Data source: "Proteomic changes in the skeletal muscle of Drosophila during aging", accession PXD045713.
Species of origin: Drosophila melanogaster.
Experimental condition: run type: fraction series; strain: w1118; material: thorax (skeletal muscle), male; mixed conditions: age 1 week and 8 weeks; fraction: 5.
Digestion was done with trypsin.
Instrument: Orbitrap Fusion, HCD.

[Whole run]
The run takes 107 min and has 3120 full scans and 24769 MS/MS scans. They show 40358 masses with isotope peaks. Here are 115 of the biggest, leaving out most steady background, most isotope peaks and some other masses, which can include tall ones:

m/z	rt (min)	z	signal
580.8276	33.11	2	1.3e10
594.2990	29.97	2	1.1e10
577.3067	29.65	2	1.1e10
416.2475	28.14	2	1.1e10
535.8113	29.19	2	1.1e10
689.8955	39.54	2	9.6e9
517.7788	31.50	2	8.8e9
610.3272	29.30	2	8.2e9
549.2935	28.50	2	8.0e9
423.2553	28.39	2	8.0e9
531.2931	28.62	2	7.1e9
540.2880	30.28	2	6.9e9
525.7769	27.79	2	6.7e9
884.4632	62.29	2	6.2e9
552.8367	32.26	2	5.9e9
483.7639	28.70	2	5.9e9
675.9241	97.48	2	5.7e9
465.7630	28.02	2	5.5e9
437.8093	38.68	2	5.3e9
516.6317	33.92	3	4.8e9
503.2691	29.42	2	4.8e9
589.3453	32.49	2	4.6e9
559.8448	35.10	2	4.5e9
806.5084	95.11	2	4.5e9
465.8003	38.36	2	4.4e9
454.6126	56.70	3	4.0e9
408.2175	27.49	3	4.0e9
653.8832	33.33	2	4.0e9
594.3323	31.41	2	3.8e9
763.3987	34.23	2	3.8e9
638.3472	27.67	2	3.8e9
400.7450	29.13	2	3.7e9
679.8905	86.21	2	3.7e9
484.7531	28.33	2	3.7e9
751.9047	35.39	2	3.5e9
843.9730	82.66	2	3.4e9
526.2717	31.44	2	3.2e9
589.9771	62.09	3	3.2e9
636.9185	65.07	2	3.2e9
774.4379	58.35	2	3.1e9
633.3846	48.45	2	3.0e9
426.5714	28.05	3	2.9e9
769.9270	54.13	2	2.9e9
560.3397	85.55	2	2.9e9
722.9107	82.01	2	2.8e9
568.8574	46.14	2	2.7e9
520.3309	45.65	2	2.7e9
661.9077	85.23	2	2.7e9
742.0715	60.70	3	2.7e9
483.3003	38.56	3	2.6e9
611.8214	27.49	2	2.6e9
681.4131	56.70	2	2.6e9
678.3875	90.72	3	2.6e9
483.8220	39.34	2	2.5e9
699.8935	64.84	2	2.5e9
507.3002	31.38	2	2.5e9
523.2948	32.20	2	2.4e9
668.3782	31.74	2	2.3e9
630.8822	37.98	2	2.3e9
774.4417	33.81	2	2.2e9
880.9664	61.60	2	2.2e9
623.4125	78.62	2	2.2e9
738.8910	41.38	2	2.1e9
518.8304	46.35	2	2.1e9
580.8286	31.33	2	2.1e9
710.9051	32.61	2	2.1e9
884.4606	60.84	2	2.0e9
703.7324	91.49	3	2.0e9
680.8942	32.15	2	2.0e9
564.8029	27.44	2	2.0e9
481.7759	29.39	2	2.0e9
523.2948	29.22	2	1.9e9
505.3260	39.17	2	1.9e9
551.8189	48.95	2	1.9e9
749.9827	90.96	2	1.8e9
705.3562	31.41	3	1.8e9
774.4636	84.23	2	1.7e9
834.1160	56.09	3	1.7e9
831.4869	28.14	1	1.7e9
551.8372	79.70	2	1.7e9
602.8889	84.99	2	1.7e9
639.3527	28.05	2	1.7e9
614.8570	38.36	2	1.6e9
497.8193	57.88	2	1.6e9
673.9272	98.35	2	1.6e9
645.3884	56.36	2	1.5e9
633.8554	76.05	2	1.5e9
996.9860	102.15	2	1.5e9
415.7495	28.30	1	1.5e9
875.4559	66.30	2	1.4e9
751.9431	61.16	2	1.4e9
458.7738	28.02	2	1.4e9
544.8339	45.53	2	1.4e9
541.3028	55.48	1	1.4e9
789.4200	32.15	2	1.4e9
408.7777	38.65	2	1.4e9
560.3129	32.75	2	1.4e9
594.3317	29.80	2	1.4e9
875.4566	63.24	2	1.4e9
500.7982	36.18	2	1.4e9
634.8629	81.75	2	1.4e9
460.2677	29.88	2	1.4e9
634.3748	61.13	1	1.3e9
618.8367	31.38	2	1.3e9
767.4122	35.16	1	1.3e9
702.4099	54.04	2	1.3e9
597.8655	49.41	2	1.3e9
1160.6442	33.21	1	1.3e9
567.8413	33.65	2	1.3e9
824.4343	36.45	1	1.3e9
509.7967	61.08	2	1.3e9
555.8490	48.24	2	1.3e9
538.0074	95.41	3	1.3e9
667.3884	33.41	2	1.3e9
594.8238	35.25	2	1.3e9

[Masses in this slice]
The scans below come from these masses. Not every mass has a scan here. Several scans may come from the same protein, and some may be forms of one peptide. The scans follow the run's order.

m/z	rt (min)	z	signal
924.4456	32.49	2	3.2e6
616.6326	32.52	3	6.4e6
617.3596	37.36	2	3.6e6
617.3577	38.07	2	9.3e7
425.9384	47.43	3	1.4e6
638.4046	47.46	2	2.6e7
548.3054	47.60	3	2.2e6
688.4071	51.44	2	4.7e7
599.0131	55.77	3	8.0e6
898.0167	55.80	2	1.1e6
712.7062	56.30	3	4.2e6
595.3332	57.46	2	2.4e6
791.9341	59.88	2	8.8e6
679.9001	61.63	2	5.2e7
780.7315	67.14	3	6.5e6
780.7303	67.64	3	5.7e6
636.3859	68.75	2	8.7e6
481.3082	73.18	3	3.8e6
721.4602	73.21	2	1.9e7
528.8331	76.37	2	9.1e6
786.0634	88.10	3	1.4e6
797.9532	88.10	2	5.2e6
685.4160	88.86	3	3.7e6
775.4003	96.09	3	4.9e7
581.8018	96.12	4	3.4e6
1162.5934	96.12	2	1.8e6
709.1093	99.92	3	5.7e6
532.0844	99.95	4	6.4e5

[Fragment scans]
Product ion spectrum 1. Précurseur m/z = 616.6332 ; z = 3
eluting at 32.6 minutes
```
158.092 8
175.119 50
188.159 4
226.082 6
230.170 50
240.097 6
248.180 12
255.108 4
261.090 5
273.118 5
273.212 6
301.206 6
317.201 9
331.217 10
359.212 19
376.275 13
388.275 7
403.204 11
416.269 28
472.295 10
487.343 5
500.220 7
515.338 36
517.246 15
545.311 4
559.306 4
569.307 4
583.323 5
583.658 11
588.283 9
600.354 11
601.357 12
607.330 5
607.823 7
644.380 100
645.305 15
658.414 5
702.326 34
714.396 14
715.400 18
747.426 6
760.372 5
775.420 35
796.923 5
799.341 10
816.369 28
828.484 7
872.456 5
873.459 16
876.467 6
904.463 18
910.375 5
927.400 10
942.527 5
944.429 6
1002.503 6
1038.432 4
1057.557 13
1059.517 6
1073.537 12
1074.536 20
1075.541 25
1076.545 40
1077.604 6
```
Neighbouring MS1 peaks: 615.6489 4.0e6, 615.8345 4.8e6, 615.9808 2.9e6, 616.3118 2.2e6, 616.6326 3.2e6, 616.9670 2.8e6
Annotation: [(644.380, "b_4+"), (230.170, "cleaved tag"), (175.119, "y_1+"), (515.338, "b_3+"), (775.420, "b_5+"), (702.326, "y_8+"), (416.269, "b_2+"), (816.369, "y_9+"), (904.463, "b_6+"), (517.246, "y_5+"), (645.305, "y_7+"), (403.204, "y_4+"), (927.400, "y_10-NH3+"), (799.341, "y_9-NH3+"), (317.201, "b_1+"), (588.283, "y_6+"), (158.092, "y_1-NH3+"), (500.220, "y_5-NH3+"), (388.275, "a_2+"), (944.429, "y_10+"), (876.467, "a_6+"), (747.426, "a_5+"), (261.090, "int EM"), (487.343, "a_3+")]
Peptide call: [TMT6plex]-SVVEMEQNGGANGGNR
Reliability: 99%
Source protein: FI20128p1 (BcDNA:RH31685, Q8INF8)

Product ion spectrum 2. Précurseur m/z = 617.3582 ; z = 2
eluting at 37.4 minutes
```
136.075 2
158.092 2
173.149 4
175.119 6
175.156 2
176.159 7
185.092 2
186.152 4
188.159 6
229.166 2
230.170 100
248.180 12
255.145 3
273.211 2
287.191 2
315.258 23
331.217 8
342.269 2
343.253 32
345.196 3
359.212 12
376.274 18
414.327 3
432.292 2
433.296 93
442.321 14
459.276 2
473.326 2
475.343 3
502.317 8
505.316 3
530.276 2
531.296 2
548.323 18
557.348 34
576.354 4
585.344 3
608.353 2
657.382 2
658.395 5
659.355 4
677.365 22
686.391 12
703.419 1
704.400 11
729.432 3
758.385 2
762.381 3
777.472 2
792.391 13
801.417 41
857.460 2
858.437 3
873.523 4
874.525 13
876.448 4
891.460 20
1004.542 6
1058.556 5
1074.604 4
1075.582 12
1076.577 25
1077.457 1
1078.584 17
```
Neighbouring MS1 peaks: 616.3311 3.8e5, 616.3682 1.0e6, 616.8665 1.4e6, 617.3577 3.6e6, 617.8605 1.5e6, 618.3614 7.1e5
Annotation: [(230.170, "cleaved tag"), (433.296, "y_2+"), (801.417, "b_5+"), (557.348, "b_3+"), (343.253, "b_1+"), (315.258, "a_1+"), (677.365, "y_4+"), (891.460, "y_6+"), (376.274, "y_1+"), (548.323, "y_3+"), (442.321, "b_2+"), (792.391, "y_5+"), (686.391, "b_4+"), (658.395, "a_4+"), (659.355, "y_4-H2O+"), (858.437, "b_6+"), (414.327, "a_2+"), (531.296, "y_3-NH3+"), (608.353, "parent-H2O++")]
Peptide call: [TMT6plex]-IVDEDGK[TMT6plex]
Reliability: 99%
Source protein: MIP06114p (CG8834-RA, C1C3H7)

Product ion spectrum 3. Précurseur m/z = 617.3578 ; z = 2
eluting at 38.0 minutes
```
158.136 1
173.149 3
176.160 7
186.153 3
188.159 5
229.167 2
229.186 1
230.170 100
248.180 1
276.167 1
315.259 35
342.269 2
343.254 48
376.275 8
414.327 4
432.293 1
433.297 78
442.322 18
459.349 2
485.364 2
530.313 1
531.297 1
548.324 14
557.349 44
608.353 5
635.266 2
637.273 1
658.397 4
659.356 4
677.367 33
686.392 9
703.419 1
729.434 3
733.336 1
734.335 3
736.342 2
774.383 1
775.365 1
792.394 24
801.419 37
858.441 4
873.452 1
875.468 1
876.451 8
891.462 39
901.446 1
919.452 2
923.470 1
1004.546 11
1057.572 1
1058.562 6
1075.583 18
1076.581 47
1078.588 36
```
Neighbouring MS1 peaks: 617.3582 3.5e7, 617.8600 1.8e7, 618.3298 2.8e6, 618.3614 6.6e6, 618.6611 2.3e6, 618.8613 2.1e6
Same precursor as scan 2. Shared peaks include scan 2's b_5+, b_6+, y_1+, y_2+, y_3+, y_4+, y_5+ and y_6+.
Annotation: [(230.170, "cleaved tag"), (433.297, "y_2+"), (343.254, "b_1+"), (557.349, "b_3+"), (891.462, "y_6+"), (801.419, "b_5+"), (315.259, "a_1+"), (677.367, "y_4+"), (792.394, "y_5+"), (442.322, "b_2+"), (548.324, "y_3+"), (686.392, "b_4+"), (376.275, "y_1+"), (608.353, "parent-H2O++"), (659.356, "y_4-H2O+"), (414.327, "a_2+"), (858.441, "b_6+"), (658.397, "a_4+"), (775.365, "y_5-NH3+"), (873.452, "y_6-H2O+"), (531.297, "y_3-NH3+"), (774.383, "y_5-H2O+"), (530.313, "y_3-H2O+")]
Peptide call: [TMT6plex]-IVDEDGK[TMT6plex]
Reliability: 99%
Source protein: MIP06114p (CG8834-RA, C1C3H7)

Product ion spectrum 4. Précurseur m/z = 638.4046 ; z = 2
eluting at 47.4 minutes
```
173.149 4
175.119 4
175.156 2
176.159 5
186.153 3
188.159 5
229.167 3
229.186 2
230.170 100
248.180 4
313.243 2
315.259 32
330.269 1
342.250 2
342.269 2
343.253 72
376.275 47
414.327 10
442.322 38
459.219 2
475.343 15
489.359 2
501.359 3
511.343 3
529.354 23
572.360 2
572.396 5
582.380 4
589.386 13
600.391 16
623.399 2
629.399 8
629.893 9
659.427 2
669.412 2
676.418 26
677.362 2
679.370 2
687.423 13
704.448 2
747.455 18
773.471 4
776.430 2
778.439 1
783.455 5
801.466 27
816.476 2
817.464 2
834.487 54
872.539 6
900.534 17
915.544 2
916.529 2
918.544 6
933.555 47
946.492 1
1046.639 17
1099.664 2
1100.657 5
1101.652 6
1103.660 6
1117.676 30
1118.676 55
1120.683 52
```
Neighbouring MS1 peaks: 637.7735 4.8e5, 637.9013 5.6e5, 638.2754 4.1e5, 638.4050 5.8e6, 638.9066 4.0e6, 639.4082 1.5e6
Annotation: [(230.170, "cleaved tag"), (343.253, "b_1+"), (834.487, "y_6+"), (933.555, "y_7+"), (376.275, "y_1+"), (442.322, "b_2+"), (315.259, "a_1+"), (801.466, "b_6+"), (676.418, "y_4+"), (529.354, "b_3+"), (747.455, "y_5+"), (900.534, "b_7+"), (600.391, "b_4+"), (475.343, "y_2+"), (687.423, "b_5+"), (589.386, "y_3+"), (414.327, "a_2+"), (629.893, "parent-NH3++"), (629.399, "parent-H2O++"), (872.539, "a_7+"), (783.455, "b_6-H2O+"), (572.396, "a_4+"), (773.471, "a_6+"), (582.380, "b_4-H2O+"), (501.359, "a_3+"), (511.343, "b_3-H2O+"), (816.476, "y_6-H2O+"), (572.360, "y_3-NH3+"), (916.529, "y_7-NH3+"), (915.544, "y_7-H2O+"), (659.427, "a_5+"), (669.412, "b_5-H2O+"), (817.464, "y_6-NH3+")]
Peptide call: [TMT6plex]-LVSASNVK[TMT6plex]
Reliability: 99%
Source protein: LD05679p (Lipt1, Q8SX78)

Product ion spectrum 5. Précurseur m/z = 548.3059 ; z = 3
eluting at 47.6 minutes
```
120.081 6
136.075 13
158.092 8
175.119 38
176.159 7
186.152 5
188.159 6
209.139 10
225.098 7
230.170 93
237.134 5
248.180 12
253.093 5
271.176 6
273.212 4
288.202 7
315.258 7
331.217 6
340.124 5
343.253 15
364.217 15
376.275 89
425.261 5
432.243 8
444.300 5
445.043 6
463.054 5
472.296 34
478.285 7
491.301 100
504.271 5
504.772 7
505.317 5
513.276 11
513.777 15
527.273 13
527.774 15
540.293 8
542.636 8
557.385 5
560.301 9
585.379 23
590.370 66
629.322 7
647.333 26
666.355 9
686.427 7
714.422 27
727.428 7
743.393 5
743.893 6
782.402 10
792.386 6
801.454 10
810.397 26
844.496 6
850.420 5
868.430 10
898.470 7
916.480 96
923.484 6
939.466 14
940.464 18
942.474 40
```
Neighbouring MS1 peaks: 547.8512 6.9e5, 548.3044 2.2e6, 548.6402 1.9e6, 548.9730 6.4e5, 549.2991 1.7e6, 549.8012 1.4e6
Annotation: [(491.301, "y_2+"), (916.480, "b_6+"), (230.170, "cleaved tag"), (376.275, "y_1+"), (590.370, "y_3+"), (472.296, "b_2+"), (714.422, "b_4+"), (585.379, "b_3+"), (343.253, "b_1+"), (364.217, "y_4++"), (527.774, "b_7++ M+1"), (527.273, "b_7++"), (209.139, "int HV-CO"), (801.454, "b_5+"), (727.428, "y_4+"), (315.258, "a_1+"), (898.470, "b_6-H2O+"), (225.098, "int DH-CO"), (686.427, "a_4+"), (253.093, "int DH"), (237.134, "int HV"), (444.300, "a_2+"), (340.124, "int SDH"), (557.385, "a_3+")]
Peptide call: [TMT6plex]-LELESDHVDK[TMT6plex]
Reliability: 99%
Source protein: Gag protein (gag, O96739)

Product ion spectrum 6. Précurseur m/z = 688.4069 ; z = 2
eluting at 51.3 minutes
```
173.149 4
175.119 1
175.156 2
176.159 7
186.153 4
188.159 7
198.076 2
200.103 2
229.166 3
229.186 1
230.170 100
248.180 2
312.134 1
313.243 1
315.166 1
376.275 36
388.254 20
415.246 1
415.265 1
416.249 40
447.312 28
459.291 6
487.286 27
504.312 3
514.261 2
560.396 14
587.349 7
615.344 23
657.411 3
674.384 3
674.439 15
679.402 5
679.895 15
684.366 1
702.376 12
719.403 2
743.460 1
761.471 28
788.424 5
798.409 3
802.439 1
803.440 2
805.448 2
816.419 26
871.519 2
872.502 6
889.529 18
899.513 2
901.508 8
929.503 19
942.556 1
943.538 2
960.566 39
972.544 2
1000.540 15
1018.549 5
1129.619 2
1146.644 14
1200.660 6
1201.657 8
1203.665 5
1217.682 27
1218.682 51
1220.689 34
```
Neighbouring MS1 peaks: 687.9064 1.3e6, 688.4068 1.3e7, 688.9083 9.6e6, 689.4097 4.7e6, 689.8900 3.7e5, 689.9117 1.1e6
Annotation: [(230.170, "cleaved tag"), (416.249, "b_1+"), (960.566, "y_7+"), (376.275, "y_1+"), (761.471, "y_5+"), (447.312, "y_2+"), (487.286, "b_2+"), (816.419, "b_5+"), (615.344, "b_3+"), (388.254, "a_1+"), (929.503, "b_6+"), (889.529, "y_6+"), (1000.540, "b_7+"), (679.895, "parent-NH3++"), (674.439, "y_4+"), (560.396, "y_3+"), (702.376, "b_4+"), (901.508, "a_6+"), (587.349, "a_3+"), (459.291, "a_2+"), (872.502, "y_6-NH3+"), (788.424, "a_5+"), (679.402, "parent-H2O++"), (674.384, "a_4+"), (657.411, "y_4-NH3+"), (798.409, "b_5-H2O+"), (943.538, "y_7-NH3+"), (871.519, "y_6-H2O+"), (972.544, "a_7+"), (200.103, "int AQ"), (684.366, "b_4-H2O+"), (743.460, "y_5-H2O+"), (315.166, "int SNL"), (942.556, "y_7-H2O+")]
Peptide call: [TMT6plex]-WAQSNLAK[TMT6plex]
Reliability: 99%
Source protein: Choline transporter-like 1 (Ctl1, Q9VZE7)

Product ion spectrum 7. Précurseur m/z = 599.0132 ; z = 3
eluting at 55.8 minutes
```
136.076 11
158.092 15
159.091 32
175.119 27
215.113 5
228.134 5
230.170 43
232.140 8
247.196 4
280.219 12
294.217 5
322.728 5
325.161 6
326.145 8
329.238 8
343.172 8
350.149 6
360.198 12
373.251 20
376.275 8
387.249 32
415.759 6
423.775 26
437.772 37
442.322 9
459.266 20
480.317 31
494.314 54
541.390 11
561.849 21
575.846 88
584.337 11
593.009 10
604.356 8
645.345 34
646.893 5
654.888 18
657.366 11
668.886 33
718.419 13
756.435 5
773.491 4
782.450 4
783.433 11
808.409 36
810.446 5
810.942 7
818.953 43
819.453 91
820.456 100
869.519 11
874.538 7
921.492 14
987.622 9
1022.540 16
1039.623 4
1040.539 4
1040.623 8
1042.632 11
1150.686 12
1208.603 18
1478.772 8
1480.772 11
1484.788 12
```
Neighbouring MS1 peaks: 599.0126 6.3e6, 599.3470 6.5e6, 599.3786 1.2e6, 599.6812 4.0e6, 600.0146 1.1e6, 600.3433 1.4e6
Annotation: [(575.846, "b_6++"), (494.314, "b_5++"), (230.170, "cleaved tag"), (437.772, "b_4++"), (808.409, "y_6+"), (645.345, "y_5+"), (668.886, "b_7++"), (387.249, "b_3++"), (159.091, "Imm-W"), (175.119, "y_1+"), (459.266, "y_4+"), (1208.603, "y_10+"), (1022.540, "y_8+"), (158.092, "y_1-NH3+"), (921.492, "y_7+"), (718.419, "b_8++"), (1150.686, "b_6+"), (360.198, "y_3+"), (136.076, "Imm-Y"), (593.009, "parent-H2O+++"), (987.622, "b_5+"), (343.172, "y_3-NH3+"), (232.140, "y_2+"), (874.538, "b_4+"), (350.149, "int YW"), (215.113, "y_2-NH3+"), (228.134, "int VQ"), (322.728, "b_2++"), (294.217, "b_1++"), (773.491, "b_3+"), (782.450, "b_9++")]
Peptide call: [TMT6plex]-K[TMT6plex]GETLYWVQGR
Reliability: 99%
Source protein: Megalin, isoform A (mgl, A8JTM7)
Likely also present: [TMT6plex]-VIVPGTVGAR, 2+, precursor 599.38. Ions: b_2+ 442.322, b_3+ 541.390, y_7+ 657.366, y_8+ 756.435, y_9+ 869.519

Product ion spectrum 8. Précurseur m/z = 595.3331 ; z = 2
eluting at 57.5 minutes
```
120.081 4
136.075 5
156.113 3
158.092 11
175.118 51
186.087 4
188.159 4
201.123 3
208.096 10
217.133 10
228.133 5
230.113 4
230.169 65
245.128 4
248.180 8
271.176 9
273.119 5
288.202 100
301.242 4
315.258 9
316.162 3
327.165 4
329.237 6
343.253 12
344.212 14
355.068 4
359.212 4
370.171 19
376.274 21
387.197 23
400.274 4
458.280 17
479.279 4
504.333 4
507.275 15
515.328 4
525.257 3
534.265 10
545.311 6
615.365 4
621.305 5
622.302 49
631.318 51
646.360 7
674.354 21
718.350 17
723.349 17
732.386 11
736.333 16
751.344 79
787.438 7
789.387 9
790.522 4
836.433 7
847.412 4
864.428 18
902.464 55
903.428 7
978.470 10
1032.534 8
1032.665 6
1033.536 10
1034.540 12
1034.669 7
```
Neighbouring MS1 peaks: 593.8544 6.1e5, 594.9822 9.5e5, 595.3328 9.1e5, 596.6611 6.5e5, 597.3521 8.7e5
Annotation: [(288.202, "y_2+"), (230.169, "cleaved tag"), (902.464, "b_6+"), (175.118, "y_1+"), (674.354, "b_4+"), (458.280, "b_2+"), (343.253, "b_1+"), (732.386, "y_6+"), (158.092, "y_1-NH3+"), (271.176, "y_2-NH3+"), (315.258, "a_1+"), (646.360, "a_4+"), (787.438, "b_5+"), (545.311, "b_3+"), (847.412, "y_7+")]
Peptide call: [TMT6plex]-IDSELDLR
Reliability: 95%
Source protein: FI24132p1 (CG9507-RA, T1W2R4)

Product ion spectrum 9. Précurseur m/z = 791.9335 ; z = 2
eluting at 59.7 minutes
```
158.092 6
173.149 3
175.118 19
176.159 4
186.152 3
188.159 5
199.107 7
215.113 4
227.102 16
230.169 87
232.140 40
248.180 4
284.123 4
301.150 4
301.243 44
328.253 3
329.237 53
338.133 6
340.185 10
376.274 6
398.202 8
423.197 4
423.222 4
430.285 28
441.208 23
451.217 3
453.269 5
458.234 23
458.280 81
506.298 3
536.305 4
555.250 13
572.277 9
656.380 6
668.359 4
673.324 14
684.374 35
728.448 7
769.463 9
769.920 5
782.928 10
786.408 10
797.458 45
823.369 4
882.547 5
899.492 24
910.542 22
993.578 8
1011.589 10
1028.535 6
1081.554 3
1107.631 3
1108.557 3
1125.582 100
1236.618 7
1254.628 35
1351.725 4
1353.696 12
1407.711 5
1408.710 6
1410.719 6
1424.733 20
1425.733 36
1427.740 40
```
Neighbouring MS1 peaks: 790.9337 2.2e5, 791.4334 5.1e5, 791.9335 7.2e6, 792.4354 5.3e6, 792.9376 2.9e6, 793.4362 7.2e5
Annotation: [(1125.582, "y_10+"), (230.169, "cleaved tag"), (458.280, "b_2+"), (329.237, "b_1+"), (797.458, "b_5+"), (301.243, "a_1+"), (232.140, "y_2+"), (1254.628, "y_11+"), (684.374, "b_4+"), (430.285, "a_2+"), (899.492, "y_8+"), (458.234, "y_4+"), (441.208, "y_4-NH3+"), (910.542, "b_6+"), (175.118, "y_1+"), (227.102, "int EP"), (673.324, "y_6+"), (555.250, "y_5-NH3+"), (340.185, "int PEL"), (786.408, "y_7+"), (782.928, "parent-H2O++"), (1011.589, "b_7+"), (572.277, "y_5+"), (769.463, "a_5+"), (993.578, "b_7-H2O+"), (199.107, "int EP-CO"), (1236.618, "y_11-H2O+"), (656.380, "a_4+"), (158.092, "y_1-NH3+"), (1028.535, "y_9+"), (453.269, "int PELI"), (882.547, "a_6+"), (284.123, "int PEG"), (668.359, "int PELITN"), (1351.725, "b_10+"), (215.113, "y_2-NH3+"), (1107.631, "b_8-H2O+"), (1108.557, "y_10-NH3+")]
Peptide call: [TMT6plex]-VEPELITNPEGR
Reliability: 99%
Source protein: FI02859p (CG12338-RA, B5RIJ4)

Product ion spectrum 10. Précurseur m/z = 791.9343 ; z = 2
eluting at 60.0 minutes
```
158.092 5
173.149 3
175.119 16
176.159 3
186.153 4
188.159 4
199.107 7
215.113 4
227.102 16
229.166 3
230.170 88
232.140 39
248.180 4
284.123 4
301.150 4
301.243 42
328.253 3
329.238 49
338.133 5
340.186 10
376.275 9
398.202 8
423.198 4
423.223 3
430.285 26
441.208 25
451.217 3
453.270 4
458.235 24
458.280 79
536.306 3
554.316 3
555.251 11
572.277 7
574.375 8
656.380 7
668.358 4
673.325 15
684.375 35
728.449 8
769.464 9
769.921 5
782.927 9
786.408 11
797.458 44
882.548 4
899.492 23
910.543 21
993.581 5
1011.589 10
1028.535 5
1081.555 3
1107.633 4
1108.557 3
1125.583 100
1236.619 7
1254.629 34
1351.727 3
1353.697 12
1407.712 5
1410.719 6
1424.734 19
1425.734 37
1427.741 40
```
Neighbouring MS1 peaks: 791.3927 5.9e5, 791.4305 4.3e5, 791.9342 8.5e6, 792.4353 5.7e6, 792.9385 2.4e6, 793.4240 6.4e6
Same precursor as scan 9 and at about the same time. Recurring here: scan 9's y_4+, y_5+, y_6+, y_7+, y_8+, y_9+, y_10+ and y_11+.
Annotation: [(1125.583, "y_10+"), (230.170, "cleaved tag"), (458.280, "b_2+"), (329.238, "b_1+"), (797.458, "b_5+"), (301.243, "a_1+"), (232.140, "y_2+"), (684.375, "b_4+"), (1254.629, "y_11+"), (430.285, "a_2+"), (441.208, "y_4-NH3+"), (458.235, "y_4+"), (899.492, "y_8+"), (910.543, "b_6+"), (227.102, "int EP"), (175.119, "y_1+"), (673.325, "y_6+"), (786.408, "y_7+"), (555.251, "y_5-NH3+"), (1011.589, "b_7+"), (340.186, "int PEL"), (782.927, "parent-H2O++"), (769.464, "a_5+"), (572.277, "y_5+"), (1236.619, "y_11-H2O+"), (656.380, "a_4+"), (199.107, "int EP-CO"), (158.092, "y_1-NH3+"), (1028.535, "y_9+"), (993.581, "b_7-H2O+"), (284.123, "int PEG"), (668.358, "int PELITN"), (453.270, "int PELI"), (882.548, "a_6+"), (215.113, "y_2-NH3+"), (1351.727, "b_10+"), (1108.557, "y_10-NH3+"), (554.316, "int PELIT")]
Peptide call: [TMT6plex]-VEPELITNPEGR
Reliability: 99%
Source protein: FI02859p (CG12338-RA, B5RIJ4)

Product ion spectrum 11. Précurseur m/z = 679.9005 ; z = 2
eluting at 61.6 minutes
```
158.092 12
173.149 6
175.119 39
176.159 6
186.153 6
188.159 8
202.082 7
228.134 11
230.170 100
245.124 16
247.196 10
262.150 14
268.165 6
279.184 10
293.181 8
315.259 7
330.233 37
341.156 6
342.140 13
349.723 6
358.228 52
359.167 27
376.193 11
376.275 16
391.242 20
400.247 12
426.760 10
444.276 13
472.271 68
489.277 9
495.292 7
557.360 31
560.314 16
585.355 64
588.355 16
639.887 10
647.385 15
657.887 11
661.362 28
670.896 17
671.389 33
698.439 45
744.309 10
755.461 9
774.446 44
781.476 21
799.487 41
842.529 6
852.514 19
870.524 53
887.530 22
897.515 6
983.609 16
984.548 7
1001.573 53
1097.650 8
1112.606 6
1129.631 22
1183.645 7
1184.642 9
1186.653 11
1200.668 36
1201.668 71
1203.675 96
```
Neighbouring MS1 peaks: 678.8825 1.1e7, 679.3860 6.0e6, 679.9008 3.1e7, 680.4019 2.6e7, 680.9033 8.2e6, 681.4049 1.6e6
Annotation: [(230.170, "cleaved tag"), (472.271, "b_2+"), (585.355, "b_3+"), (870.524, "b_6+"), (1001.573, "y_9+"), (358.228, "b_1+"), (698.439, "b_4+"), (774.446, "y_7+"), (799.487, "b_5+"), (175.119, "y_1+"), (330.233, "a_1+"), (671.389, "parent-NH3++"), (557.360, "a_3+"), (661.362, "y_6+"), (359.167, "y_3-NH3+"), (887.530, "y_8+"), (781.476, "b_5-H2O+"), (852.514, "b_6-H2O+"), (670.896, "parent-H2O++"), (983.609, "b_7+"), (560.314, "y_5+"), (245.124, "y_2-NH3+"), (262.150, "y_2+"), (158.092, "y_1-NH3+"), (376.193, "y_3+"), (228.134, "int NI"), (489.277, "y_4+"), (1097.650, "b_8+"), (202.082, "int NS"), (984.548, "y_9-NH3+"), (842.529, "a_6+")]
Peptide call: [TMT6plex]-QNILTAINSR
Reliability: 99%
Source protein: ORF (ORF, Q8I7Q1)

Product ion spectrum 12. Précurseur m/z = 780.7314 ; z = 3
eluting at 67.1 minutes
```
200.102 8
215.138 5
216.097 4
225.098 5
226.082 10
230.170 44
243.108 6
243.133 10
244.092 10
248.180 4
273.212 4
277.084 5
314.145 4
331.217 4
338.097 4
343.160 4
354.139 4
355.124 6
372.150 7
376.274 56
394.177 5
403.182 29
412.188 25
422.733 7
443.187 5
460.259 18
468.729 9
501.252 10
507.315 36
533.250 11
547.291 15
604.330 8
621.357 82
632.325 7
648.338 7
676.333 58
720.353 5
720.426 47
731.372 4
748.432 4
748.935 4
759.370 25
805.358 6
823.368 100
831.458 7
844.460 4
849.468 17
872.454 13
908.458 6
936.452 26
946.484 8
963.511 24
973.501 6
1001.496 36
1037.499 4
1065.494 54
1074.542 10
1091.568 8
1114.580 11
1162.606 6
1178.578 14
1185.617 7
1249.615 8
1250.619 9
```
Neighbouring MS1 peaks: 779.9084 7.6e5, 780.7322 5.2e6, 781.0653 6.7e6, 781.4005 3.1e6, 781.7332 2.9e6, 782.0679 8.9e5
Annotation: [(823.368, "b_5+"), (621.357, "y_3+"), (676.333, "b_4+"), (376.274, "y_1+"), (1065.494, "b_7+"), (720.426, "y_4+"), (230.170, "cleaved tag"), (1001.496, "b_7-CH4SO+"), (507.315, "y_2+"), (936.452, "b_6+"), (759.370, "b_5-CH4SO+"), (963.511, "y_6+"), (460.259, "b_2+"), (849.468, "y_5+"), (547.291, "b_3+"), (1178.578, "b_8+"), (872.454, "b_6-CH4SO+"), (1114.580, "b_8-CH4SO+"), (244.092, "int NE"), (243.133, "int IE"), (226.082, "int NE-H2O"), (1074.542, "y_7-NH3+"), (1250.619, "b_9+ M+1"), (1249.615, "b_9+"), (604.330, "y_3-NH3+"), (1091.568, "y_7+"), (946.484, "y_6-NH3+"), (200.102, "int AQ"), (1185.617, "b_9-CH4SO+"), (648.338, "a_4+"), (831.458, "y_5-H2O+"), (372.150, "int QNE"), (243.108, "int QN"), (805.358, "b_5-H2O+"), (1162.606, "y_8+"), (908.458, "a_6+"), (277.084, "int EM[Oxidation]"), (443.187, "int AQNE"), (215.138, "int IE-CO"), (331.217, "b_1+"), (1037.499, "a_7+"), (343.160, "int NEV"), (314.145, "int AQN"), (216.097, "int NE-CO"), (354.139, "int QNE-H2O")]
Peptide call: [TMT6plex]-TESEM[Oxidation]IELAQNEVNMK[TMT6plex]
Reliability: 99%
Source protein: V-type proton ATPase subunit a (Vha100-2, Q9VE75)

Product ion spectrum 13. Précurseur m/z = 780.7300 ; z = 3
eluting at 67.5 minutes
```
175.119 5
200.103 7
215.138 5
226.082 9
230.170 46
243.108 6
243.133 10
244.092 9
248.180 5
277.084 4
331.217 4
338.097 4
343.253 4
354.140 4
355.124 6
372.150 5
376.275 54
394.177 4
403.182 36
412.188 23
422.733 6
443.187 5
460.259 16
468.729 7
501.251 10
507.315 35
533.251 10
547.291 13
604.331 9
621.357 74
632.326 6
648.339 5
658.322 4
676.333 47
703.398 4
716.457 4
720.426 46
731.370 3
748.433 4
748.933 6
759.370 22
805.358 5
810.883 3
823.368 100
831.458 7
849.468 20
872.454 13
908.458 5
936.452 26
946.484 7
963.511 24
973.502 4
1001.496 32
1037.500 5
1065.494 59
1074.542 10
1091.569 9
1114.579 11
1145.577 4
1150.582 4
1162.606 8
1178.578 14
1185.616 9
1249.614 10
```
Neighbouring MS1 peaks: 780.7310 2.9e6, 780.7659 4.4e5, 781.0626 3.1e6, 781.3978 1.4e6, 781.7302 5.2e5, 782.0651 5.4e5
Same precursor as scan 12 and at about the same time. The peaks in common include scan 12's y_1+, y_2+, y_3+, y_4+, y_5+, y_6+, y_7+ and y_8+.
Annotation: [(823.368, "b_5+"), (621.357, "y_3+"), (1065.494, "b_7+"), (376.275, "y_1+"), (676.333, "b_4+"), (230.170, "cleaved tag"), (720.426, "y_4+"), (507.315, "y_2+"), (1001.496, "b_7-CH4SO+"), (936.452, "b_6+"), (963.511, "y_6+"), (759.370, "b_5-CH4SO+"), (849.468, "y_5+"), (460.259, "b_2+"), (1178.578, "b_8+"), (872.454, "b_6-CH4SO+"), (547.291, "b_3+"), (1114.579, "b_8-CH4SO+"), (243.133, "int IE"), (1074.542, "y_7-NH3+"), (1249.614, "b_9+"), (244.092, "int NE"), (1091.569, "y_7+"), (1185.616, "b_9-CH4SO+"), (226.082, "int NE-H2O"), (604.331, "y_3-NH3+"), (1162.606, "y_8+"), (946.484, "y_6-NH3+"), (200.103, "int AQ"), (831.458, "y_5-H2O+"), (243.108, "int QN"), (908.458, "a_6+"), (648.339, "a_4+"), (1037.500, "a_7+"), (443.187, "int AQNE"), (805.358, "b_5-H2O+"), (215.138, "int IE-CO"), (372.150, "int QNE"), (1145.577, "y_8-NH3+"), (331.217, "b_1+"), (703.398, "y_4-NH3+"), (277.084, "int EM[Oxidation]"), (354.140, "int QNE-H2O"), (658.322, "b_4-H2O+"), (1150.582, "a_8+")]
Peptide call: [TMT6plex]-TESEM[Oxidation]IELAQNEVNMK[TMT6plex]
Reliability: 99%
Source protein: V-type proton ATPase subunit a (Vha100-2, Q9VE75)

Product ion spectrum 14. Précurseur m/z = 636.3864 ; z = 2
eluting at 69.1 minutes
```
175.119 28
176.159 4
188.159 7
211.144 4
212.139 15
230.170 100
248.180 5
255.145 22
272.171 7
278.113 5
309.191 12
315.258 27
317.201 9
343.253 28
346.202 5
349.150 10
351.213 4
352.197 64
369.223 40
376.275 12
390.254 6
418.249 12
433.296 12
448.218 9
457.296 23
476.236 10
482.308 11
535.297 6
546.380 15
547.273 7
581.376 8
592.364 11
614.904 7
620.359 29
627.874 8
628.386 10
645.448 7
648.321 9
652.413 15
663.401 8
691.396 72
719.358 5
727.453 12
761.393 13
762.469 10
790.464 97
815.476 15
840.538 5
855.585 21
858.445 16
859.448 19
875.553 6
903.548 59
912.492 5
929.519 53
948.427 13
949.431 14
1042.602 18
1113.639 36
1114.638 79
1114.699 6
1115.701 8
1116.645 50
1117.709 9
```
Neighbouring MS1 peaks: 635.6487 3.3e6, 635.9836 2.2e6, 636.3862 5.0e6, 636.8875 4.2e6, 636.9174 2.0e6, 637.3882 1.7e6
Annotation: [(230.170, "cleaved tag"), (790.464, "b_5+"), (691.396, "b_4+"), (352.197, "y_3-NH3+"), (903.548, "b_6+"), (929.519, "y_8+"), (369.223, "y_3+"), (620.359, "b_3+"), (343.253, "b_1+"), (175.119, "y_1+"), (315.258, "a_1+"), (457.296, "b_2+"), (255.145, "y_2-NH3+"), (652.413, "y_6+"), (815.476, "y_7+"), (592.364, "a_3+"), (482.308, "y_4+"), (762.469, "a_5+"), (349.150, "int NYA"), (448.218, "int NYAV"), (581.376, "y_5+"), (627.874, "parent-NH3++"), (663.401, "a_4+"), (272.171, "y_2+"), (875.553, "a_6+"), (278.113, "int NY"), (912.492, "y_8-NH3+"), (211.144, "int LP"), (351.213, "y_3-H2O+")]
Peptide call: [TMT6plex]-INYAVLPPR
Reliability: 99%
Source protein: MIP06114p (CG8834-RA, C1C3H7)
Likely also present: [TMT6plex]-MDATANDVPPEFNVR, 3+, precursor 635.65. Ions: b_2+ 476.236, y_4+ 535.297, b_3+ 547.273, b_4+ 648.321, b_5+ 719.358, y_6+ 761.393, y_7+ 858.445, b_7+ 948.427

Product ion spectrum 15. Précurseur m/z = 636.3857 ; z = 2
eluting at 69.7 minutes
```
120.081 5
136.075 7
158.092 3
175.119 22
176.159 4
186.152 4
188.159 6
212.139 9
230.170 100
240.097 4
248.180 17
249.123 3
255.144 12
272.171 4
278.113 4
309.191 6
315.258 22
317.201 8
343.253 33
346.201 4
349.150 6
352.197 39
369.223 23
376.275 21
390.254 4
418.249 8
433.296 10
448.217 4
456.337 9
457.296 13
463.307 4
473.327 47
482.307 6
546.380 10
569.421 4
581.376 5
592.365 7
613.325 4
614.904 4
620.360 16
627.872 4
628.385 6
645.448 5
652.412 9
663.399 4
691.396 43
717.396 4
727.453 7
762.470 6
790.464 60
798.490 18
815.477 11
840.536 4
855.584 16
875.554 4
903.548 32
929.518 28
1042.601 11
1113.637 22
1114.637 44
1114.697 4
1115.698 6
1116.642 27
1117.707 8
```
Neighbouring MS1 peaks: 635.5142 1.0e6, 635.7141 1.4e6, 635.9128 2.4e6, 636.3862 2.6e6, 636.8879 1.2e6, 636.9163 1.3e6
The same precursor as scan 14. Shared peaks include that scan's y_1+, y_2+, y_3+, y_4+, y_5+, y_6+, y_7+ and y_8+.
Annotation: [(230.170, "cleaved tag"), (790.464, "b_5+"), (691.396, "b_4+"), (352.197, "y_3-NH3+"), (343.253, "b_1+"), (903.548, "b_6+"), (929.518, "y_8+"), (369.223, "y_3+"), (315.258, "a_1+"), (175.119, "y_1+"), (620.360, "b_3+"), (457.296, "b_2+"), (255.144, "y_2-NH3+"), (815.477, "y_7+"), (652.412, "y_6+"), (592.365, "a_3+"), (136.075, "Imm-Y"), (482.307, "y_4+"), (762.470, "a_5+"), (349.150, "int NYA"), (581.376, "y_5+"), (272.171, "y_2+"), (448.217, "int NYAV"), (663.399, "a_4+"), (627.872, "parent-NH3++"), (875.554, "a_6+"), (278.113, "int NY"), (158.092, "y_1-NH3+")]
Peptide call: [TMT6plex]-INYAVLPPR
Reliability: 99%
Source protein: MIP06114p (CG8834-RA, C1C3H7)

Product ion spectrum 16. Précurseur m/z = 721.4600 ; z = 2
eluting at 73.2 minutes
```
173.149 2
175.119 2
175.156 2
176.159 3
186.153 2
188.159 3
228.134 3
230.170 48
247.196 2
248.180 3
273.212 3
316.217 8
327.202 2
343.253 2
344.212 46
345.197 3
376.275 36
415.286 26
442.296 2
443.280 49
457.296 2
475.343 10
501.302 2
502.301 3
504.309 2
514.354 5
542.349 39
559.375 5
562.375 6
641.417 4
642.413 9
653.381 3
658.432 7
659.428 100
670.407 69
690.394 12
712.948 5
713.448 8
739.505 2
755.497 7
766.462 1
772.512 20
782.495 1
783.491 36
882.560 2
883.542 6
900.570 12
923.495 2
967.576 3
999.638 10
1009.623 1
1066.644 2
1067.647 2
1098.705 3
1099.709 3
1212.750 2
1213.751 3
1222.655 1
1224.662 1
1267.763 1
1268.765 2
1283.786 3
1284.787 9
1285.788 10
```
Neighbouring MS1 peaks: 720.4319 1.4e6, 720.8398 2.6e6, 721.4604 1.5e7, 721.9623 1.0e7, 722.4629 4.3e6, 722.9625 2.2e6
Annotation: [(659.428, "y_4+"), (670.407, "b_4+"), (443.280, "b_2+"), (230.170, "cleaved tag"), (344.212, "b_1+"), (542.349, "b_3+"), (376.275, "y_1+"), (783.491, "b_5+"), (415.286, "a_2+"), (772.512, "y_5+"), (900.570, "y_6+"), (475.343, "y_2+"), (999.638, "y_7+"), (642.413, "a_4+"), (713.448, "parent-NH3++ M+1"), (316.217, "a_1+"), (755.497, "a_5+"), (562.375, "y_3+"), (883.542, "y_6-NH3+"), (514.354, "a_3+"), (712.948, "parent-NH3++"), (641.417, "y_4-H2O+"), (967.576, "b_7+"), (1099.709, "y_8+ M+1"), (1098.705, "y_8+"), (653.381, "b_4-NH3+"), (228.134, "int VQ"), (1067.647, "b_8+ M+1"), (327.202, "int VVQ"), (882.560, "y_6-H2O+"), (1066.644, "b_8+"), (766.462, "b_5-NH3+")]
Peptide call: [TMT6plex]-NVVQLPSVK[TMT6plex]
Reliability: 99%
Source protein: Probable hydroxyacid-oxoacid transhydrogenase, mitochondrial (T3dh, Q9W265)

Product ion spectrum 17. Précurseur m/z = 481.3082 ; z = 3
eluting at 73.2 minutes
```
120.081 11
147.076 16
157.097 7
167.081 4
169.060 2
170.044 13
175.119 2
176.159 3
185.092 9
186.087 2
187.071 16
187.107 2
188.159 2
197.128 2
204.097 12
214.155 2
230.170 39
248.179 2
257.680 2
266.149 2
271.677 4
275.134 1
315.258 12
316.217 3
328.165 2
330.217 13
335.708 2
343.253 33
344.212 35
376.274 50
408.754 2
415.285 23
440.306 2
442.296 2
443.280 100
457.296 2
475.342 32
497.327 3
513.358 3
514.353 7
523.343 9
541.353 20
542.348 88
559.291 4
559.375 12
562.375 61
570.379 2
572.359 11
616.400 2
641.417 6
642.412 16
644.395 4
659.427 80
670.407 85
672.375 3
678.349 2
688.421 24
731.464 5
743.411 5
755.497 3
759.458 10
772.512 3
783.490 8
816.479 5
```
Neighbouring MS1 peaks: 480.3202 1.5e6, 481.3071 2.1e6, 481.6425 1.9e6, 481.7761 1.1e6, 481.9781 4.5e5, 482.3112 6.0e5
Same neutral mass as scan 16, in a different charge state and at about the same time. Recurring here: that scan's b_3+, b_4+, b_5+, y_1+, y_2+, y_3+, y_4+ and y_5+.
Annotation: [(443.280, "b_2+"), (542.348, "b_3+"), (670.407, "b_4+"), (659.427, "y_4+"), (562.375, "y_3+"), (376.274, "y_1+"), (230.170, "cleaved tag"), (344.212, "b_1+"), (475.342, "y_2+"), (415.285, "a_2+"), (642.412, "a_4+"), (330.217, "y_4++"), (185.092, "int PS"), (783.490, "b_5+"), (514.353, "a_3+"), (157.097, "int PS-CO"), (641.417, "y_4-H2O+"), (167.081, "int PS-H2O"), (755.497, "a_5+"), (316.217, "a_1+"), (772.512, "y_5+"), (187.107, "int SV")]
Peptide call: [TMT6plex]-NVVQLPSVK[TMT6plex]
Reliability: 99%
Source protein: Probable hydroxyacid-oxoacid transhydrogenase, mitochondrial (T3dh, Q9W265)

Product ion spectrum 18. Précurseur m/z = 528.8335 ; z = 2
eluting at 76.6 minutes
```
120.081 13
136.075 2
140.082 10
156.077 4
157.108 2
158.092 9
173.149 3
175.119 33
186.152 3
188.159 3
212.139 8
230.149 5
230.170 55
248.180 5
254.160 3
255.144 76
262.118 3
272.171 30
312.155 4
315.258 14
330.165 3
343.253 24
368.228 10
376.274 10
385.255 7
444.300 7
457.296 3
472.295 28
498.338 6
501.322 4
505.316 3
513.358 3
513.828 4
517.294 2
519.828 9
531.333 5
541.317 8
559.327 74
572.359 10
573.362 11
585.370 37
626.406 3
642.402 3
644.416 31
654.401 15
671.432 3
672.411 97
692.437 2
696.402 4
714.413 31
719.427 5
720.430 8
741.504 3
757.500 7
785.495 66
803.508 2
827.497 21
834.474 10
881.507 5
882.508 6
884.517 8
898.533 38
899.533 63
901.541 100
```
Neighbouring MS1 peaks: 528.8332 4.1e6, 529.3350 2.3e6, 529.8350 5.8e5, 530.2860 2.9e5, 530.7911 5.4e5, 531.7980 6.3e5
Annotation: [(672.411, "b_4+"), (255.144, "y_2-NH3+"), (785.495, "b_5+"), (230.170, "cleaved tag"), (175.119, "y_1+"), (714.413, "y_6+"), (644.416, "a_4+"), (272.171, "y_2+"), (343.253, "b_1+"), (654.401, "b_4-H2O+"), (315.258, "a_1+"), (368.228, "y_3-NH3+"), (158.092, "y_1-NH3+"), (519.828, "parent-H2O++"), (757.500, "a_5+"), (385.255, "y_3+"), (312.155, "int LES-H2O"), (696.402, "y_6-H2O+"), (330.165, "int LES"), (254.160, "y_2-H2O+"), (157.108, "y_1-H2O+")]
Peptide call: [TMT6plex]-ILESLPR
Reliability: 95%
Source protein: Protein lines (lin, Q9V4Z9)

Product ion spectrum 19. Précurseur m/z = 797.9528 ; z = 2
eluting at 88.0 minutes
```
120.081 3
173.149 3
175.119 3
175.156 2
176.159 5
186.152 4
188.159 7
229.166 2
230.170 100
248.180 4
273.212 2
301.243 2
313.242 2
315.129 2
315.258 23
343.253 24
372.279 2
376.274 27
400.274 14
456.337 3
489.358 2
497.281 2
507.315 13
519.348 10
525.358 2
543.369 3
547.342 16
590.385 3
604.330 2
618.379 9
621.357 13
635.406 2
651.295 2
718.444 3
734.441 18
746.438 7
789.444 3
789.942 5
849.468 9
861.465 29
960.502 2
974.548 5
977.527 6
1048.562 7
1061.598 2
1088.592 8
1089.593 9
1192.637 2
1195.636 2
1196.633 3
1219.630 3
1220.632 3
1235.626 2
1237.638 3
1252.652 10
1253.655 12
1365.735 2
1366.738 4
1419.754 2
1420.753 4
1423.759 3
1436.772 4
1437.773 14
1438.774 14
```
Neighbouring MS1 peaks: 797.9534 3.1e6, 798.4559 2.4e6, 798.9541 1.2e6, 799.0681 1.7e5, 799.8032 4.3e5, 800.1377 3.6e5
Annotation: [(230.170, "cleaved tag"), (861.465, "b_6+"), (376.274, "y_1+"), (343.253, "b_1+"), (315.258, "a_1+"), (734.441, "y_4+"), (547.342, "b_3+"), (400.274, "b_2+"), (621.357, "y_3+"), (507.315, "y_2+"), (1253.655, "y_9+ M+1"), (519.348, "a_3+"), (1252.652, "y_9+"), (618.379, "b_4+"), (849.468, "y_5+"), (1089.593, "b_8+ M+1"), (1088.592, "b_8+"), (746.438, "b_5+"), (1048.562, "y_7+"), (977.527, "y_6+"), (789.942, "parent-NH3++ M+1"), (974.548, "b_7+"), (789.444, "parent-NH3++"), (590.385, "a_4+"), (1220.632, "b_9+ M+1"), (1219.630, "b_9+"), (718.444, "a_5+"), (120.081, "Imm-F"), (960.502, "y_6-NH3+"), (604.330, "y_3-NH3+"), (315.129, "int AQD"), (1195.636, "y_8+"), (1235.626, "y_9-NH3+"), (372.279, "a_2+")]
Peptide call: [TMT6plex]-IGFAQDLNMK[TMT6plex]
Reliability: 99%
Source protein: Megalin, isoform A (mgl, A8JTM7)

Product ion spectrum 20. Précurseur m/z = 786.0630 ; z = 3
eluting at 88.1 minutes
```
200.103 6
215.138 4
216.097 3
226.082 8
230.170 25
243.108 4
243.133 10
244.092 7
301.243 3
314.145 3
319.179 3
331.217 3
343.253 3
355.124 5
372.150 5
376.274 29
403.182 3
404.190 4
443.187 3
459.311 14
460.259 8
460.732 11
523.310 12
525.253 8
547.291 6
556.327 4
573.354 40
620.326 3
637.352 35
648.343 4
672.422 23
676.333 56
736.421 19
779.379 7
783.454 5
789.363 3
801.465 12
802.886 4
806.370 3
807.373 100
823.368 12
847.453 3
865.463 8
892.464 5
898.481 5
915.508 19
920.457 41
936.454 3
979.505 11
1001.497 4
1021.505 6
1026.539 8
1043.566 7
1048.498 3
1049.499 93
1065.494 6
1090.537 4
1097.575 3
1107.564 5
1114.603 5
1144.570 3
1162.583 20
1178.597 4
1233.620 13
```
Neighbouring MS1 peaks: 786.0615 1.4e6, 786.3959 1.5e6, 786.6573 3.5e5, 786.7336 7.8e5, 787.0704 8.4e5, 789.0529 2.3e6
Against scan 12, the neutral mass is about 15.99 Da heavier. Shared peaks include that scan's b_1+, b_2+, b_3+, b_4+, b_5+, b_6+, b_7+ and y_1+. Shifted by that mass: scan 12's y_2+ to 523.310, y_3+ to 637.352, y_4+ to 736.421, y_5+ to 865.463, y_6+ to 979.505.
Annotation: [(676.333, "b_4+"), (573.354, "y_3-CH4SO+"), (637.352, "y_3+"), (376.274, "y_1+"), (230.170, "cleaved tag"), (672.422, "y_4-CH4SO+"), (736.421, "y_4+"), (915.508, "y_6-CH4SO+"), (459.311, "y_2-CH4SO+"), (823.368, "b_5+"), (523.310, "y_2+"), (801.465, "y_5-CH4SO+"), (979.505, "y_6+"), (460.259, "b_2+"), (865.463, "y_5+"), (1043.566, "y_7-CH4SO+"), (1065.494, "b_7+"), (547.291, "b_3+"), (1107.564, "y_7+"), (1114.603, "y_8-CH4SO+"), (372.150, "int QNE"), (648.343, "a_4+"), (1178.597, "parent++"), (1001.497, "b_7-CH4SO+"), (1090.537, "y_7-NH3+"), (443.187, "int AQNE"), (847.453, "y_5-H2O+"), (620.326, "y_3-NH3+"), (331.217, "b_1+"), (319.179, "y_3++"), (936.454, "b_6+"), (314.145, "int AQN")]
Peptide call: [TMT6plex]-TESEM[Oxidation]IELAQNEVNM[Oxidation]K[TMT6plex]
Reliability: 99%
Source protein: V-type proton ATPase subunit a (Vha100-2, Q9VE75)

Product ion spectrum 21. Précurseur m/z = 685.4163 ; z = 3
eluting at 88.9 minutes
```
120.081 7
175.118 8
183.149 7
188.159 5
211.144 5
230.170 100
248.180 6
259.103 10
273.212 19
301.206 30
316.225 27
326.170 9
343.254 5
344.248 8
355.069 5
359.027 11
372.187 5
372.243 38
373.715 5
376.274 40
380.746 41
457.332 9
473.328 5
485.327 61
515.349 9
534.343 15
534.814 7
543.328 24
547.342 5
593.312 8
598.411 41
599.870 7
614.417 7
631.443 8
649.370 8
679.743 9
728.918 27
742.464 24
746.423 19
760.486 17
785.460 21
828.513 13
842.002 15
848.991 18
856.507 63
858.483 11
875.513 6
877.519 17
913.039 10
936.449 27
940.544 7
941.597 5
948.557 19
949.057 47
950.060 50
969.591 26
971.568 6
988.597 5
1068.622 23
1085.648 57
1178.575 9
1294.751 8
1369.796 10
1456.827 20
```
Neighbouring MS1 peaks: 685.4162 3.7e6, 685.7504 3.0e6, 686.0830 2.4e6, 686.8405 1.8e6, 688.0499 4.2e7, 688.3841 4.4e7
Annotation: [(230.170, "cleaved tag"), (856.507, "b_7+"), (485.327, "b_3+"), (1085.648, "y_7+"), (598.411, "b_4+"), (380.746, "y_4++"), (376.274, "y_1+"), (372.243, "b_2+"), (301.206, "b_1+"), (728.918, "y_11++"), (316.225, "y_3++"), (969.591, "b_8+"), (742.464, "b_6+"), (543.328, "y_7++"), (1068.622, "y_7-NH3+"), (785.460, "y_12++"), (1456.827, "y_11+"), (273.212, "a_1+"), (877.519, "y_14++"), (760.486, "y_4+"), (842.002, "y_13++"), (828.513, "a_7+"), (858.483, "y_5-NH3+"), (1369.796, "y_10+"), (259.103, "int SGN"), (515.349, "y_2-NH3+"), (326.170, "int PLD"), (679.743, "parent-NH3+++"), (457.332, "a_3+"), (344.248, "a_2+"), (631.443, "y_3+"), (1294.751, "b_11+"), (614.417, "y_3-NH3+"), (534.814, "y_7-NH3++"), (183.149, "int LP-CO"), (599.870, "y_8++"), (875.513, "y_5+"), (971.568, "y_6-NH3+"), (941.597, "a_8+"), (988.597, "y_6+"), (211.144, "int LP"), (372.187, "int ISGN")]
Peptide call: [TMT6plex]-AALISGNLPLDEVRK[TMT6plex]
Reliability: 99%
Source protein: Myoblast city, isoform B (mbc, A0A0B4K7Q6)

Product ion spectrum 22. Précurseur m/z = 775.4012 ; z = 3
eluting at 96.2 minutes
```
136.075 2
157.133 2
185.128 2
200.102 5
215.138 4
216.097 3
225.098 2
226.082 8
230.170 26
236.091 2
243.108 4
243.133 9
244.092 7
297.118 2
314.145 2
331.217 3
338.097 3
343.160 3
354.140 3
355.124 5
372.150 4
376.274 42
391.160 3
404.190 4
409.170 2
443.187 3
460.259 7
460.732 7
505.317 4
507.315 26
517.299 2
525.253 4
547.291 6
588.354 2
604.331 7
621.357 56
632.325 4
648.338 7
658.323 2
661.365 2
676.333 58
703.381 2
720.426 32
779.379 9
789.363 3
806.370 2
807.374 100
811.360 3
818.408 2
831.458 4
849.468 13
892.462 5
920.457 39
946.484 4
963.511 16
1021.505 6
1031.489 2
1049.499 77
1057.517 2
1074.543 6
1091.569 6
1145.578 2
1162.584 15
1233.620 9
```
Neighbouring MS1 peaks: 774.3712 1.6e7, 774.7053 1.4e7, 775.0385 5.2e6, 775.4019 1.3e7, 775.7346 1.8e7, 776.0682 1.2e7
Compared with scan 13, the neutral mass is about 15.99 Da lighter. Recurring here: scan 13's b_4+, y_1+, y_2+, y_3+, y_4+, y_5+, y_6+ and y_7+. Moved by the same mass: scan 13's b_5+ to 807.374, b_6+ to 920.457, b_7+ to 1049.499, b_8+ to 1162.584, b_9+ to 1233.620.
Annotation: [(807.374, "b_5+"), (1049.499, "b_7+"), (676.333, "b_4+"), (621.357, "y_3+"), (376.274, "y_1+"), (920.457, "b_6+"), (720.426, "y_4+"), (230.170, "cleaved tag"), (507.315, "y_2+"), (963.511, "y_6+"), (1162.584, "b_8+"), (849.468, "y_5+"), (1233.620, "b_9+"), (243.133, "int IE"), (779.379, "a_5+"), (226.082, "int NE-H2O"), (244.092, "int NE"), (460.259, "b_2+"), (648.338, "a_4+"), (604.331, "y_3-NH3+"), (1021.505, "a_7+"), (547.291, "b_3+"), (1074.543, "y_7-NH3+"), (1091.569, "y_7+"), (892.462, "a_6+"), (200.102, "int AQ"), (243.108, "int QN"), (946.484, "y_6-NH3+"), (215.138, "int IE-CO"), (372.150, "int QNE"), (831.458, "y_5-H2O+"), (789.363, "b_5-H2O+"), (216.097, "int NE-CO"), (331.217, "b_1+"), (343.160, "int NEV"), (443.187, "int AQNE"), (354.140, "int QNE-H2O"), (1145.578, "y_8-NH3+"), (658.323, "b_4-H2O+"), (314.145, "int AQN"), (185.128, "int LA"), (1031.489, "b_7-H2O+"), (157.133, "int LA-CO")]
Peptide call: [TMT6plex]-TESEMIELAQNEVNMK[TMT6plex]
Reliability: 99%
Source protein: V-type proton ATPase subunit a (Vha100-2, Q9VE75)

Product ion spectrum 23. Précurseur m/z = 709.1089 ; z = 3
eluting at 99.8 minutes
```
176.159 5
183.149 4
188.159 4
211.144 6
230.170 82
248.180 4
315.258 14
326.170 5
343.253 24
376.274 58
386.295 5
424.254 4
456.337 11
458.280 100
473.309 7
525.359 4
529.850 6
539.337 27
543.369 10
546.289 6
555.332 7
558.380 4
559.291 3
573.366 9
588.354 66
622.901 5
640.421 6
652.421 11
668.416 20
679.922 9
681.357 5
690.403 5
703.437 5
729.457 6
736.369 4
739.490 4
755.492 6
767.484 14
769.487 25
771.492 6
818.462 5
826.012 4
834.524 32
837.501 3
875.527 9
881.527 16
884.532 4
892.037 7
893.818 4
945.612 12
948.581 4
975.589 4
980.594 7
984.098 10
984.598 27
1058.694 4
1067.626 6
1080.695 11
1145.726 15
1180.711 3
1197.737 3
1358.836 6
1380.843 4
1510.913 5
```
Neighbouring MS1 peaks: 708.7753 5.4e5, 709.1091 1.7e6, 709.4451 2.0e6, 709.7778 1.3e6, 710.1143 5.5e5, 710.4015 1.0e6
Annotation: [(458.280, "b_2+"), (230.170, "cleaved tag"), (588.354, "y_3+"), (376.274, "y_1+"), (834.524, "y_11++"), (769.487, "b_10++"), (343.253, "b_1+"), (668.416, "b_4+"), (881.527, "b_6+"), (1145.726, "y_6+"), (767.484, "b_5+"), (315.258, "a_1+"), (945.612, "y_4+"), (573.366, "y_6++"), (679.922, "y_8++"), (875.527, "b_12++"), (473.309, "y_4++"), (555.332, "b_3+"), (980.594, "b_7+"), (892.037, "y_12++"), (1358.836, "y_8+"), (729.457, "y_9++"), (1067.626, "b_8+"), (211.144, "int PL"), (640.421, "a_4+"), (529.850, "y_5++"), (703.437, "parent-NH3+++"), (326.170, "int DPL"), (622.901, "y_7++"), (1058.694, "y_5+"), (739.490, "a_5+"), (424.254, "int PLVN"), (183.149, "int PL-CO"), (558.380, "int SLK[TMT6plex]"), (826.012, "y_11-NH3++"), (1180.711, "b_9+")]
Peptide call: [TMT6plex]-LDPLVNVSLK[TMT6plex]PDK[TMT6plex]
Reliability: 99%
Source protein: MIP04546p (CG12214-RB, C6SUV9)

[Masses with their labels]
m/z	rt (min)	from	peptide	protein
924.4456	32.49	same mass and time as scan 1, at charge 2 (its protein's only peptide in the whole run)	[TMT6plex]-SVVEMEQNGGANGGNR	FI20128p1 (Q8INF8) (rests on one peptide)
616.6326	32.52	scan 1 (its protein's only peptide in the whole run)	[TMT6plex]-SVVEMEQNGGANGGNR	FI20128p1 (Q8INF8) (rests on one peptide)
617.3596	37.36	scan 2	[TMT6plex]-IVDEDGK[TMT6plex]	MIP06114p (C1C3H7)
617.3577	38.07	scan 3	[TMT6plex]-IVDEDGK[TMT6plex]	MIP06114p (C1C3H7)
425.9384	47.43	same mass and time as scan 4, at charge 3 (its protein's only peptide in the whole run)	[TMT6plex]-LVSASNVK[TMT6plex]	Lipt1 (rests on one peptide)
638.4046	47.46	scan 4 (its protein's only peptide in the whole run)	[TMT6plex]-LVSASNVK[TMT6plex]	Lipt1 (rests on one peptide)
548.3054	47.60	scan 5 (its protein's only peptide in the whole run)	[TMT6plex]-LELESDHVDK[TMT6plex]	gag (rests on one peptide)
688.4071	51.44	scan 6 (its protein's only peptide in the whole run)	[TMT6plex]-WAQSNLAK[TMT6plex]	Ctl1 (rests on one peptide)
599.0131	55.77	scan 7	[TMT6plex]-K[TMT6plex]GETLYWVQGR	mgl
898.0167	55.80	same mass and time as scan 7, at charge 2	[TMT6plex]-K[TMT6plex]GETLYWVQGR	mgl
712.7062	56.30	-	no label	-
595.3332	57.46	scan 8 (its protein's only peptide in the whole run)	[TMT6plex]-IDSELDLR	FI24132p1 (T1W2R4) (rests on one peptide)
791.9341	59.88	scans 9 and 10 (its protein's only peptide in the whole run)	[TMT6plex]-VEPELITNPEGR	FI02859p (B5RIJ4) (rests on one peptide)
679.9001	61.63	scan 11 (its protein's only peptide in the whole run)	[TMT6plex]-QNILTAINSR	ORF (rests on one peptide)
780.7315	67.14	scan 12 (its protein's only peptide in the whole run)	[TMT6plex]-TESEM[Oxidation]IELAQNEVNMK[TMT6plex]	Vha100-2 (rests on one peptide)
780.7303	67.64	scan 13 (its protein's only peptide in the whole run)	[TMT6plex]-TESEM[Oxidation]IELAQNEVNMK[TMT6plex]	Vha100-2 (rests on one peptide)
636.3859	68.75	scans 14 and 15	[TMT6plex]-INYAVLPPR	MIP06114p (C1C3H7)
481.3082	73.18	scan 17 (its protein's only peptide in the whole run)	[TMT6plex]-NVVQLPSVK[TMT6plex]	T3dh (rests on one peptide)
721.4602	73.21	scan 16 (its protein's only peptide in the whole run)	[TMT6plex]-NVVQLPSVK[TMT6plex]	T3dh (rests on one peptide)
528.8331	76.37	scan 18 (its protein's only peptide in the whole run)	[TMT6plex]-ILESLPR	lin (rests on one peptide)
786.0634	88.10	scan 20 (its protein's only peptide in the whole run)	[TMT6plex]-TESEM[Oxidation]IELAQNEVNM[Oxidation]K[TMT6plex]	Vha100-2 (rests on one peptide)
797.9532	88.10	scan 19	[TMT6plex]-IGFAQDLNMK[TMT6plex]	mgl
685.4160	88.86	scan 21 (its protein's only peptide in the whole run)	[TMT6plex]-AALISGNLPLDEVRK[TMT6plex]	mbc (rests on one peptide)
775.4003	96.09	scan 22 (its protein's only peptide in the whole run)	[TMT6plex]-TESEMIELAQNEVNMK[TMT6plex]	Vha100-2 (rests on one peptide)
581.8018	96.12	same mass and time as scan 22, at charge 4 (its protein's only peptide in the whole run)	[TMT6plex]-TESEMIELAQNEVNMK[TMT6plex]	Vha100-2 (rests on one peptide)
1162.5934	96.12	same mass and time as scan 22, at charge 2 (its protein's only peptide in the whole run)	[TMT6plex]-TESEMIELAQNEVNMK[TMT6plex]	Vha100-2 (rests on one peptide)
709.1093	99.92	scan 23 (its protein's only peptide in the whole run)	[TMT6plex]-LDPLVNVSLK[TMT6plex]PDK[TMT6plex]	MIP04546p (C6SUV9) (rests on one peptide)
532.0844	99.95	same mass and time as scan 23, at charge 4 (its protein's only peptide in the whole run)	[TMT6plex]-LDPLVNVSLK[TMT6plex]PDK[TMT6plex]	MIP04546p (C6SUV9) (rests on one peptide)

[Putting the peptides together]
- Scans 2, 3, 14 and 15: 2 peptides of MIP06114p (CG8834-RA, C1C3H7). These scans cover residues 289-297 and 378-384 of its 552 residues.
- Scans 7 and 19: 2 peptides of Megalin, isoform A (mgl, A8JTM7). These scans cover residues 1909-1919 and 4277-4286 of its 4769 residues.